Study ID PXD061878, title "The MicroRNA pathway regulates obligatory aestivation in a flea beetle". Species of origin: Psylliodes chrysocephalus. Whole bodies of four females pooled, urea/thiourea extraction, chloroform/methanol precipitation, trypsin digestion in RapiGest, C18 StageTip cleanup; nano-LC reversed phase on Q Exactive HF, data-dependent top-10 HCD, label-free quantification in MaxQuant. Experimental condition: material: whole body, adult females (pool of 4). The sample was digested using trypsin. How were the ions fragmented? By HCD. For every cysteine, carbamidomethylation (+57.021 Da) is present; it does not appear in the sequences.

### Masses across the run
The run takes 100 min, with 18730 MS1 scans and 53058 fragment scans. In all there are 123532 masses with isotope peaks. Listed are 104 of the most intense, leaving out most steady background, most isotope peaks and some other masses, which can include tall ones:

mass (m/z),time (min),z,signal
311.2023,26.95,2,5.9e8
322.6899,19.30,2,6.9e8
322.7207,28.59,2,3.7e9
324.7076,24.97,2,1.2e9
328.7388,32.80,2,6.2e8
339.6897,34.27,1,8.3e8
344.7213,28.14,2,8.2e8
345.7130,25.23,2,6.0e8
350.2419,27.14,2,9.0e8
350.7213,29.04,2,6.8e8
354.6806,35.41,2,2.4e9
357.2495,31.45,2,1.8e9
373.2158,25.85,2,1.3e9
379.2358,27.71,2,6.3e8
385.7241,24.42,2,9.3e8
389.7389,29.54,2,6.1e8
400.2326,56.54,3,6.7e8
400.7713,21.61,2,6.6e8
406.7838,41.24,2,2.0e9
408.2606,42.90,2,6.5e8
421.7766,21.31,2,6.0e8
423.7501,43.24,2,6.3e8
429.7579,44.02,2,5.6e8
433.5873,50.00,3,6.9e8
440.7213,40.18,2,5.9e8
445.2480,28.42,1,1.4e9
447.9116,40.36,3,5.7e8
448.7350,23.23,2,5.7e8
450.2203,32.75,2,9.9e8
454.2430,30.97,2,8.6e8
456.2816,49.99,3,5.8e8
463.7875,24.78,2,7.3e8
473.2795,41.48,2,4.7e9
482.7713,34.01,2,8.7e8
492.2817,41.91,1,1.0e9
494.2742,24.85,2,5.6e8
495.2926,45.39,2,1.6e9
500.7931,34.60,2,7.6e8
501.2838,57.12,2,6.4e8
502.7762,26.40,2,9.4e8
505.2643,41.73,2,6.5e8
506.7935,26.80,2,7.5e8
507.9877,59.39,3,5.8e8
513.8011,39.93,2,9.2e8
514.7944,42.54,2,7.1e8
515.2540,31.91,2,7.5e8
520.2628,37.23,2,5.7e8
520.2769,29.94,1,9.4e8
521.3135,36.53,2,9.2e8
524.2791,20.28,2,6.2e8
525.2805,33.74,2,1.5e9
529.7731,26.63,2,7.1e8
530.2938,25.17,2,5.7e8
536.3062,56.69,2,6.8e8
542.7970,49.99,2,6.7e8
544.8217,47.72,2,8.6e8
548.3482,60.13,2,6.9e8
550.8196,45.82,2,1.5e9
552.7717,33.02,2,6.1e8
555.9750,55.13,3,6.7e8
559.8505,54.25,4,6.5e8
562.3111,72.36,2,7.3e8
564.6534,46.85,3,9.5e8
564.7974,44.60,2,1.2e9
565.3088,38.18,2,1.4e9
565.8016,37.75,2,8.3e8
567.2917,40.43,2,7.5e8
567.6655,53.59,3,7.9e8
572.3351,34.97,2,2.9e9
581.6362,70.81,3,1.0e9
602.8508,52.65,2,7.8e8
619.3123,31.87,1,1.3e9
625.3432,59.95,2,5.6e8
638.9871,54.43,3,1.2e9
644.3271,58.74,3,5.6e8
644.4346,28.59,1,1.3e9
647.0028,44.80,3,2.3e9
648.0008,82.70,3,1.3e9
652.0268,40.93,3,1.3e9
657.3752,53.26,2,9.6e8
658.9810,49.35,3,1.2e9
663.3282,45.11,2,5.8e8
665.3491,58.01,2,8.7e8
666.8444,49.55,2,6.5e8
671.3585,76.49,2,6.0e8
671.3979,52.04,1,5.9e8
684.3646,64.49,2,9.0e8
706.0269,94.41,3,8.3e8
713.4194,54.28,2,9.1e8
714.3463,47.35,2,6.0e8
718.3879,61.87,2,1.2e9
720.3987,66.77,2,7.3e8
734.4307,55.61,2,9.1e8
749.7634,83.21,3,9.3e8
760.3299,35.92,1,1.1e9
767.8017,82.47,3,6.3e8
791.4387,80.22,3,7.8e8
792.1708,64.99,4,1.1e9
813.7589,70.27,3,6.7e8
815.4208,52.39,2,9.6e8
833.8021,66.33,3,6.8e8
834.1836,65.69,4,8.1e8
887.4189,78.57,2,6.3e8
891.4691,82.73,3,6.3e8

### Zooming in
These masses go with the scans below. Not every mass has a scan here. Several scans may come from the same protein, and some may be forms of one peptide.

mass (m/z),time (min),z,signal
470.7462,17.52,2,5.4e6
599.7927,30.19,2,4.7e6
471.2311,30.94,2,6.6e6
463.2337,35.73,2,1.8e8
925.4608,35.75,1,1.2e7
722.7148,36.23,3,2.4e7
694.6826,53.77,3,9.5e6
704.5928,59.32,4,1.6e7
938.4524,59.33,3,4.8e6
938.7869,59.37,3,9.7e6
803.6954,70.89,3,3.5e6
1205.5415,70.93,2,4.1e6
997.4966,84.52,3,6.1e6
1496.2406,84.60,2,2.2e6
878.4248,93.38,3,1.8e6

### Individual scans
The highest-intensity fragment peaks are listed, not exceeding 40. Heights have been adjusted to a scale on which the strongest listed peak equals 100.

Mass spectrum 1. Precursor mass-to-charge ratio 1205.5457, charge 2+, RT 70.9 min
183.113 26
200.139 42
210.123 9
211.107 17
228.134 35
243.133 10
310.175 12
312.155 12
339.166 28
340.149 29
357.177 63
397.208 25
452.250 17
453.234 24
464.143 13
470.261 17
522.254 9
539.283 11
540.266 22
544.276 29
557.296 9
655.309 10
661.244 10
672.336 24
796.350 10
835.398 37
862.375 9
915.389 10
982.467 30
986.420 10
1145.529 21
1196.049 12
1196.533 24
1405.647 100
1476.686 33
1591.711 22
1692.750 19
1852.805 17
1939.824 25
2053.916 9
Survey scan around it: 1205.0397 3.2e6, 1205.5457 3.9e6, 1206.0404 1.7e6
Assignment: QVELSCTDAPYYFYQFSYK with an M+1 precursor
Certainty: firm, 99%
Next best: none
Protein: Carboxylic ester hydrolase (PSYICH_LOCUS13449, A0A9P0GKW7)
Ions assigned: 1405.647 (y10), 357.177 (b3), 200.139 (a2), 835.398 (y6), 228.134 (b2), 1476.686 (y11), 982.467 (y7), 544.276 (y4), 340.149 (b3-NH3), 339.166 (b3-H2O), 397.208 (y3), 1939.824 (y15), 453.234 (b4-NH3), 672.336 (y5), 1196.533 (precursor-NH3++), 1591.711 (y12), 540.266 (b5-NH3), 1145.529 (y8), 1692.750 (y13), 470.261 (b4), 211.107 (b2-NH3), 452.250 (b4-H2O), 1852.805 (y14), 464.143 (internal SCTD), 310.175 (y2), 539.283 (b5-H2O), 986.420 (b9-H2O), 915.389 (b8-H2O), 655.309 (y5-NH3), 243.133 (internal EL), 210.123 (b2-H2O), 557.296 (b5), 862.375 (internal PYYFYQ)

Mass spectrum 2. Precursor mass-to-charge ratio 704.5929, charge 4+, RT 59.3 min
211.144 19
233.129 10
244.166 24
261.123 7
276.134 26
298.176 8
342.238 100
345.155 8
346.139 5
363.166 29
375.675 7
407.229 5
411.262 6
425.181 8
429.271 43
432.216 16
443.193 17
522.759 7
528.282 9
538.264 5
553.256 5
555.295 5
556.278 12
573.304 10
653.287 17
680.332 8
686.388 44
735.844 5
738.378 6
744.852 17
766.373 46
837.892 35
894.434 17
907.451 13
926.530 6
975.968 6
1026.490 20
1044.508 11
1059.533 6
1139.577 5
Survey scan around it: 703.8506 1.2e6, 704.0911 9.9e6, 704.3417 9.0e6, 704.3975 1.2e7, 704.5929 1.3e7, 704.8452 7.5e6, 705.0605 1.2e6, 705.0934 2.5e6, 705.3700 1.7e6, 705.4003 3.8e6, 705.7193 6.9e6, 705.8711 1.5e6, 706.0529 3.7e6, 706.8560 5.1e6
Assignment: VTHAEDLPYLWEDSLHGDLSQYPK with an M+2 precursor
Certainty: firm, 99%
Next best: none
Protein: Carboxylic ester hydrolase (PSYICH_LOCUS13449, A0A9P0GKW7)
Ions assigned: 766.373 (b7), 837.892 (y14++), 244.166 (y2), 1026.490 (b9), 894.434 (y15++), 744.852 (y13++), 653.287 (b6), 432.216 (b8++), 907.451 (y8), 1044.508 (y9), 680.332 (y12++), 522.759 (y9++), 975.968 (y16++), 738.378 (a7), 407.229 (y3), 735.844 (y13-H2O++), 538.264 (b5), 1139.577 (b10)

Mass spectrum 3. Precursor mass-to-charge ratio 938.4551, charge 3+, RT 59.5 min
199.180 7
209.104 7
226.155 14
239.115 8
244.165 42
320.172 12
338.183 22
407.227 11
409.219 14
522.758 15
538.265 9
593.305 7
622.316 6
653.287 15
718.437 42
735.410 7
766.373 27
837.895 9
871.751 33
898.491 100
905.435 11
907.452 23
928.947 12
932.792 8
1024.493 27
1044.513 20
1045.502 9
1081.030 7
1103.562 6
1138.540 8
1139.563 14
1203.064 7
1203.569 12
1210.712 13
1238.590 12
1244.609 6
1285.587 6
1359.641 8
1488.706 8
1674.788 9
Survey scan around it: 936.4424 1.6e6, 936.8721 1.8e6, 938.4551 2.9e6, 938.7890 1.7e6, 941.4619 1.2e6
Assignment: VTHAEDLPYLWEDSLHGDLSQYPK
Certainty: firm, 99%
Next best: none
Protein: Carboxylic ester hydrolase (PSYICH_LOCUS13449, A0A9P0GKW7)
Ions assigned: 244.165 (y2), 871.751 (y22+++), 1024.493 (y17++), 766.373 (b7), 907.452 (y8), 338.183 (b3), 1044.513 (y9), 653.287 (b6), 522.758 (y9++), 1139.563 (b10), 409.219 (b4), 226.155 (y2-H2O), 320.172 (b3-H2O), 1238.590 (y21++), 1203.569 (y20++ 13C), 407.227 (y3), 1674.788 (y14), 837.895 (y14++), 538.265 (b5), 1359.641 (y12), 932.792 (precursor-NH3+++), 239.115 (internal TH), 1138.540 (y19++), 1488.706 (y13), 209.104 (internal HA), 735.410 (y6), 1081.030 (y18++), 1203.064 (y20++), 1244.609 (y11), 1285.587 (b22++), 622.316 (y5)

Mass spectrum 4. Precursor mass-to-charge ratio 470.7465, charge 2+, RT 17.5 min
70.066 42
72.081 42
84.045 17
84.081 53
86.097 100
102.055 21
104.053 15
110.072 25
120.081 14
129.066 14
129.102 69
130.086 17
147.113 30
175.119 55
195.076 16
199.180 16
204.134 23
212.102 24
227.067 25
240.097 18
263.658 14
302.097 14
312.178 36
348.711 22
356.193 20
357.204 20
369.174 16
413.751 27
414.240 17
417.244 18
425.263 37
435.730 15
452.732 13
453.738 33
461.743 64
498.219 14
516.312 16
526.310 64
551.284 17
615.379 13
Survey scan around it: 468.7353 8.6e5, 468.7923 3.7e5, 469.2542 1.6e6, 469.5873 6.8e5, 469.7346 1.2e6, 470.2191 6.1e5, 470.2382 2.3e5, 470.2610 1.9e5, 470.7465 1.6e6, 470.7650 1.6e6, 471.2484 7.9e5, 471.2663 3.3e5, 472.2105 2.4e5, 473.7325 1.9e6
Assignment: EDGLTLHR
Certainty: firm, 99%
Next best: none
Protein: Carboxylic ester hydrolase (PSYICH_LOCUS13449, A0A9P0GKW7)
Ions assigned: 86.097 (Imm-L/I), 461.743 (precursor-H2O++), 526.310 (y4), 175.119 (y1), 425.263 (y3), 312.178 (y2), 110.072 (Imm-H), 227.067 (b2-H2O), 348.711 (y6++), 102.055 (a1), 84.045 (Imm-E-H2O), 498.219 (b5-H2O), 263.658 (y4++), 302.097 (b3)

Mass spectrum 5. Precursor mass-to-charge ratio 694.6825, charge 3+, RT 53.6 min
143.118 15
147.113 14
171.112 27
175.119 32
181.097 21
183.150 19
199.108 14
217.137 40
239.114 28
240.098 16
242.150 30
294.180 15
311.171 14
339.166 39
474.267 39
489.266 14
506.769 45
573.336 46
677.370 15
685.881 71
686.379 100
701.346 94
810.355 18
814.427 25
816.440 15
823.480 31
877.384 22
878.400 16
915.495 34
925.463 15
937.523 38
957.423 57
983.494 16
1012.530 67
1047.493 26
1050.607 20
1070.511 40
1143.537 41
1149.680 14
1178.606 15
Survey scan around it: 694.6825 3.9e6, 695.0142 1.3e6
Assignment: GELGHQMGFLPTLPDNVEK
Certainty: good, 90%
Next best: none
Protein: Carboxylic ester hydrolase (PSYICH_LOCUS13449, A0A9P0GKW7)
Ions assigned: 701.346 (y6), 1012.530 (y9), 957.423 (b9), 506.769 (y9++), 1070.511 (b10), 339.166 (b4-H2O), 814.427 (y7), 810.355 (b8), 489.266 (y4), 147.113 (y1)

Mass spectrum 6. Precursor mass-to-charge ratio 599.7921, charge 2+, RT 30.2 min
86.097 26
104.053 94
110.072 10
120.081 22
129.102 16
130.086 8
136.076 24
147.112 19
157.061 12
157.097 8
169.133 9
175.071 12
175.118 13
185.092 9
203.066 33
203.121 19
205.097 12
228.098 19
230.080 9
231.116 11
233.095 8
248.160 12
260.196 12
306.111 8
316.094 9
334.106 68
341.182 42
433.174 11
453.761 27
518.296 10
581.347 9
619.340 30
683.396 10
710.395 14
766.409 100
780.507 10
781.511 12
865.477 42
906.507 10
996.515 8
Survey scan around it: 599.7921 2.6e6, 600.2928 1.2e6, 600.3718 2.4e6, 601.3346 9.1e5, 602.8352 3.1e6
Assignment: SDMVFTNGVTK
Certainty: firm, 99%
Next best: none
Protein: Carboxylic ester hydrolase (PSYICH_LOCUS13449, A0A9P0GKW7)
Ions assigned: 766.409 (y7), 104.053 (Imm-M), 334.106 (b3), 865.477 (y8), 203.066 (b2), 619.340 (y6), 120.081 (Imm-F), 147.112 (y1), 203.121 (internal MV-CO), 129.102 (y1-H2O), 175.071 (a2), 248.160 (y2), 231.116 (internal MV), 433.174 (b4), 518.296 (y5), 316.094 (b3-H2O), 306.111 (a3), 157.097 (internal GV), 130.086 (y1-NH3), 996.515 (y9)

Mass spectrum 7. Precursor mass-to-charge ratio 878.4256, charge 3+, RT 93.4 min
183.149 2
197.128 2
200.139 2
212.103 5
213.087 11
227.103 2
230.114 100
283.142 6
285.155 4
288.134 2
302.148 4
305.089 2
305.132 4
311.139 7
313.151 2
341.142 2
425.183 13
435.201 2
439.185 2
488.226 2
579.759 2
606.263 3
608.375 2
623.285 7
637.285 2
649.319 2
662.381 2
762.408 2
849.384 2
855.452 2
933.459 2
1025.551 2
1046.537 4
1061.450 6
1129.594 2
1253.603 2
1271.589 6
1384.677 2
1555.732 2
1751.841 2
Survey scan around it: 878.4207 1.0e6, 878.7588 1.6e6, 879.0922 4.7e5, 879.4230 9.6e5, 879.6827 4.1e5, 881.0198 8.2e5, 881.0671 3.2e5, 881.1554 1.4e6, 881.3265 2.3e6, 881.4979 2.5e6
Assignment: YFNPTPEPDPLLGNITWFATEPN
Certainty: good, 90%
Next best: none
Protein: Carboxylic ester hydrolase (PSYICH_LOCUS13449, A0A9P0GKW7)
Ions assigned: 230.114 (y2), 425.183 (b3), 213.087 (y2-NH3), 623.285 (b5), 311.139 (b2), 1061.450 (b9), 1271.589 (b11), 283.142 (a2), 212.103 (y2-H2O), 285.155 (internal LGN), 606.263 (b5-NH3), 288.134 (internal TW), 849.384 (b7), 1555.732 (b14), 649.319 (internal PEPDPL), 1384.677 (b12), 608.375 (internal PLLGNI), 435.201 (internal TWF), 439.185 (internal PEPD), 637.285 (internal PTPEPD), 313.151 (internal NPT), 227.103 (internal PE), 341.142 (y3-H2O), 1751.841 (b16-H2O), 1253.603 (b11-H2O)

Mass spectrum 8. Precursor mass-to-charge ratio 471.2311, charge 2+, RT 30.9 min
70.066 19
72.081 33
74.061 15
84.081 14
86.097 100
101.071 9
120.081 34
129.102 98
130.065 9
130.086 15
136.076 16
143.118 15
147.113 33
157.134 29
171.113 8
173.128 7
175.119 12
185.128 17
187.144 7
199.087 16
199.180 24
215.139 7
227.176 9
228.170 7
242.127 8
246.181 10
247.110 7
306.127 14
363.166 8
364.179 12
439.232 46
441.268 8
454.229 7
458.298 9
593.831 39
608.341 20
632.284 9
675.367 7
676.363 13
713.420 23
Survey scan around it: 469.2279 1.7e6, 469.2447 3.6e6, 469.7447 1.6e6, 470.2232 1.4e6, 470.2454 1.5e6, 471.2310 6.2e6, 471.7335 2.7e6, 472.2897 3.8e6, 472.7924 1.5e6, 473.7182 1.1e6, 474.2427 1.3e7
Assignment: M(+15.99)WTNFVK
Certainty: firm, 98%
Next best: none
Protein: Carboxylic ester hydrolase (PSYICH_LOCUS13449, A0A9P0GKW7)
Ions assigned: 129.102 (y1-H2O), 439.232 (precursor-CH4SO++), 120.081 (Imm-F), 72.081 (Imm-V), 147.113 (y1), 608.341 (y5), 74.061 (Imm-T), 130.086 (y1-NH3), 306.127 (a2), 84.081 (Imm-K-NH3), 246.181 (y2), 632.284 (b5-CH4SO), 363.166 (internal TNF), 228.170 (y2-H2O)

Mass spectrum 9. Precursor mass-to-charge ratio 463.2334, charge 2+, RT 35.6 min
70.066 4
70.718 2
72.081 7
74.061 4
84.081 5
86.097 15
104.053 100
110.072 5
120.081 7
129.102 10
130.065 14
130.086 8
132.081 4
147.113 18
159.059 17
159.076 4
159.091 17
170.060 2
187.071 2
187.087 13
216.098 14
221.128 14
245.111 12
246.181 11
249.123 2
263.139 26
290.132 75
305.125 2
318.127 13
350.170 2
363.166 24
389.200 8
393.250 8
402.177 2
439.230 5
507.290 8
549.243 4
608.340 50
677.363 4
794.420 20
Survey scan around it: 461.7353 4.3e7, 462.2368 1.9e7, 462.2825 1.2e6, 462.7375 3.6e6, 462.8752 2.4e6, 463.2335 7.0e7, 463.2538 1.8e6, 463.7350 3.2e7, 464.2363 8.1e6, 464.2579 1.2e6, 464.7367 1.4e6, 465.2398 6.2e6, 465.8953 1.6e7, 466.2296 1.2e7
Relative to scan 8, the neutral mass is about 16.00 Da lighter. The peaks in common include that scan's y1, y2 and y5.
Assignment: MWTNFVK
Certainty: firm, 99%
Next best: none
Protein: Carboxylic ester hydrolase (PSYICH_LOCUS13449, A0A9P0GKW7)
Ions assigned: 104.053 (Imm-M), 290.132 (a2), 608.340 (y5), 363.166 (internal TNF), 794.420 (y6), 147.113 (y1), 159.091 (Imm-W), 216.098 (internal TN), 318.127 (b2), 246.181 (y2), 129.102 (y1-H2O), 130.086 (y1-NH3), 389.200 (y6-NH3++), 507.290 (y4), 393.250 (y3), 72.081 (Imm-V), 120.081 (Imm-F), 84.081 (Imm-K-NH3), 549.243 (internal WTNF), 74.061 (Imm-T), 402.177 (internal WTN)

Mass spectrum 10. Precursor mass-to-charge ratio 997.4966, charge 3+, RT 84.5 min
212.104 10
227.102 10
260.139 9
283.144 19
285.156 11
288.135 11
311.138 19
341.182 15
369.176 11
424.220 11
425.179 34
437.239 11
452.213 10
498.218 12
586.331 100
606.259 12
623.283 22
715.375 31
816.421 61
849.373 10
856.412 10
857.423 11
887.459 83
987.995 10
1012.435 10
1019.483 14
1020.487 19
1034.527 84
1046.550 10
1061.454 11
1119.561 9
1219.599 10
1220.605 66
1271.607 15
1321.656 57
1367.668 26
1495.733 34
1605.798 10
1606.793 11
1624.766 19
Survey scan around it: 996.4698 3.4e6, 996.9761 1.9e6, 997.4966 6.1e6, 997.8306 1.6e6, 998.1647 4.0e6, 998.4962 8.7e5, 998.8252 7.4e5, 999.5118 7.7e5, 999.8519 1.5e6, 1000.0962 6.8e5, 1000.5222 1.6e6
Assignment: YFNPTPEPDPLLGNITWFATEPNSLR with an M+1 precursor
Certainty: firm, 98%
Next best: none
Protein: Carboxylic ester hydrolase (PSYICH_LOCUS13449, A0A9P0GKW7)
Ions assigned: 586.331 (y5), 1034.527 (y9), 887.459 (y8), 1220.605 (y10), 816.421 (y7), 1321.656 (y11), 425.179 (b3), 715.375 (y6), 1367.668 (b12-NH3), 623.283 (b5), 311.138 (b2), 283.144 (a2), 1271.607 (b11), 606.259 (b5-NH3), 1061.454 (b9), 1606.793 (y14 13C), 288.135 (internal TW), 285.156 (y5-NH3++), 212.104 (internal NP), 1605.798 (y14), 849.373 (b7), 227.102 (internal PE), 260.139 (internal TW-CO)

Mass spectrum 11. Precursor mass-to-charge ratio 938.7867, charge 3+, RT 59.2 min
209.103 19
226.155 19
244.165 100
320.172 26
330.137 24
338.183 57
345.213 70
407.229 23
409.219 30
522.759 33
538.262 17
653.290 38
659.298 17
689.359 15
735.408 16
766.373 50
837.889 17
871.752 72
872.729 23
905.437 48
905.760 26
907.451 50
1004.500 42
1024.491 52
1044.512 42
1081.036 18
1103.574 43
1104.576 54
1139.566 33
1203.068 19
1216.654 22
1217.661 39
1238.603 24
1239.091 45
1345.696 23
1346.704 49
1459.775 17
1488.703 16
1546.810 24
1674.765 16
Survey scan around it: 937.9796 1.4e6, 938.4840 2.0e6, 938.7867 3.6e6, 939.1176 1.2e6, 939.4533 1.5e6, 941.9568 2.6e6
Assignment: VTHAEDLPYLWEDSLHGDLSQYPK with an M+1 precursor
Certainty: firm, 99%
Next best: none
Protein: Carboxylic ester hydrolase (PSYICH_LOCUS13449, A0A9P0GKW7)
Ions assigned: 244.165 (y2), 871.752 (y22+++), 338.183 (b3), 1024.491 (y17++), 766.373 (b7), 907.451 (y8), 1044.512 (y9), 653.290 (b6), 1139.566 (b10), 522.759 (y9++), 409.219 (b4), 320.172 (b3-H2O), 407.229 (y3), 209.103 (internal HA), 1203.068 (y20++), 226.155 (y2-H2O), 1081.036 (y18++), 837.889 (y14++), 538.262 (b5), 1488.703 (y13), 1674.765 (y14), 735.408 (y6)

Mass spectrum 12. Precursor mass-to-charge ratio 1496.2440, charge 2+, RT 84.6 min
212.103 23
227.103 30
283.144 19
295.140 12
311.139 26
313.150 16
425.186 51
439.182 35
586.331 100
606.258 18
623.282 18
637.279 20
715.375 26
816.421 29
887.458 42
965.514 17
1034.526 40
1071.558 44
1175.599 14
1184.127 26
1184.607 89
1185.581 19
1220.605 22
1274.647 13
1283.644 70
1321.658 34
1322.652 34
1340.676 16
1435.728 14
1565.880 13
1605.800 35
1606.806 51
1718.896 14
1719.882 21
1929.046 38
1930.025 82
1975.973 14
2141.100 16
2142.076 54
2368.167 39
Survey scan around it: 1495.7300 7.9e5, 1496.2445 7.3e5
Assignment: YFNPTPEPDPLLGN(+0.98)ITWFATEPNSLR with an M+1 precursor
Certainty: good, 90%
Next best: none
Protein: Carboxylic ester hydrolase (PSYICH_LOCUS13449, A0A9P0GKW7)
Ions assigned: 586.331 (y5), 1184.607 (y21++), 1930.025 (y17), 1283.644 (y23++), 2142.076 (y19), 1606.806 (y14), 425.186 (b3), 1071.558 (y19++), 887.458 (y8), 1034.526 (y9), 2368.167 (y21), 439.182 (internal PEPD), 1322.652 (y11 13C), 1321.658 (y11), 227.103 (internal PE), 816.421 (y7), 715.375 (y6), 311.139 (b2), 212.103 (internal NP), 1220.605 (y10), 1719.882 (y15), 637.279 (internal PTPEPD), 283.144 (a2), 606.258 (b5-NH3), 623.282 (b5), 965.514 (y17++), 313.150 (internal NPT), 1340.676 (y24++), 1175.599 (y21-H2O++), 1274.647 (y23-H2O++), 295.140 (internal NPT-H2O)

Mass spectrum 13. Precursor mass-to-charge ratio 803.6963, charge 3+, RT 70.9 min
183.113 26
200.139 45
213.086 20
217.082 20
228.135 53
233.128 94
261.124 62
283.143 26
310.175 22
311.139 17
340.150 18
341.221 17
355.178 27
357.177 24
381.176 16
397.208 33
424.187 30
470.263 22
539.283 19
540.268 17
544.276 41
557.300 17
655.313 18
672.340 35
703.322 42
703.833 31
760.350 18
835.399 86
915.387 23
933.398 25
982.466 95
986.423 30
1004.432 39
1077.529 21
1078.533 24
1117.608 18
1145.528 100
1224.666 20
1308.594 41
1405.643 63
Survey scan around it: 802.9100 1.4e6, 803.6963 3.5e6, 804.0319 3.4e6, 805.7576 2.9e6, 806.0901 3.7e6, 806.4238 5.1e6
Assignment: QVELSCTDAPYYFYQFSYK
Certainty: firm, 99%
Next best: none
Protein: Carboxylic ester hydrolase (PSYICH_LOCUS13449, A0A9P0GKW7)
Ions assigned: 1145.528 (y8), 982.466 (y7), 233.128 (internal PY-CO), 835.399 (y6), 1405.643 (y10), 261.124 (internal PY), 228.135 (b2), 200.139 (a2), 703.322 (y10++), 544.276 (y4), 1308.594 (y9), 1004.432 (b9), 672.340 (y5), 397.208 (y3), 986.423 (b9-H2O), 424.187 (internal PYY), 283.143 (internal YF-CO), 933.398 (b8), 357.177 (b3), 915.387 (b8-H2O), 310.175 (y2), 470.263 (b4), 217.082 (internal TD), 539.283 (b5-H2O), 340.150 (b3-NH3), 655.313 (y5-NH3), 540.268 (b5-NH3), 311.139 (internal YF)

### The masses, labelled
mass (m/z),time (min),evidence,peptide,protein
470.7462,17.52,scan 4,EDGLTLHR,Carboxylic ester hydrolase (A0A9P0GKW7)
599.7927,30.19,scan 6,SDMVFTNGVTK,Carboxylic ester hydrolase (A0A9P0GKW7)
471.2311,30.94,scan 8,M(+15.99)WTNFVK,Carboxylic ester hydrolase (A0A9P0GKW7)
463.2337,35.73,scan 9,MWTNFVK,Carboxylic ester hydrolase (A0A9P0GKW7)
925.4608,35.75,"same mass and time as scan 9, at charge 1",MWTNFVK,Carboxylic ester hydrolase (A0A9P0GKW7)
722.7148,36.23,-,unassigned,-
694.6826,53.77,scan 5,GELGHQMGFLPTLPDNVEK,Carboxylic ester hydrolase (A0A9P0GKW7)
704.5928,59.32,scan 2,VTHAEDLPYLWEDSLHGDLSQYPK with an M+2 precursor,Carboxylic ester hydrolase (A0A9P0GKW7)
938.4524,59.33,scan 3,VTHAEDLPYLWEDSLHGDLSQYPK,Carboxylic ester hydrolase (A0A9P0GKW7)
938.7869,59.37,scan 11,VTHAEDLPYLWEDSLHGDLSQYPK with an M+1 precursor,Carboxylic ester hydrolase (A0A9P0GKW7)
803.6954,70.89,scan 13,QVELSCTDAPYYFYQFSYK,Carboxylic ester hydrolase (A0A9P0GKW7)
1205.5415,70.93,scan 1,QVELSCTDAPYYFYQFSYK with an M+1 precursor,Carboxylic ester hydrolase (A0A9P0GKW7)
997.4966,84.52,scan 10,YFNPTPEPDPLLGNITWFATEPNSLR with an M+1 precursor,Carboxylic ester hydrolase (A0A9P0GKW7)
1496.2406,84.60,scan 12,YFNPTPEPDPLLGN(+0.98)ITWFATEPNSLR with an M+1 precursor,Carboxylic ester hydrolase (A0A9P0GKW7)
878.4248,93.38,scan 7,YFNPTPEPDPLLGNITWFATEPN,Carboxylic ester hydrolase (A0A9P0GKW7)

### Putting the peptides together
- Scans 1, 2, 3, 4, 5, 6, 7, 8, 9, 10, 11, 12 and 13: 8 peptides of Carboxylic ester hydrolase (PSYICH_LOCUS13449, A0A9P0GKW7). These scans cover residues 394-474 and 478-510 of its 546 residues.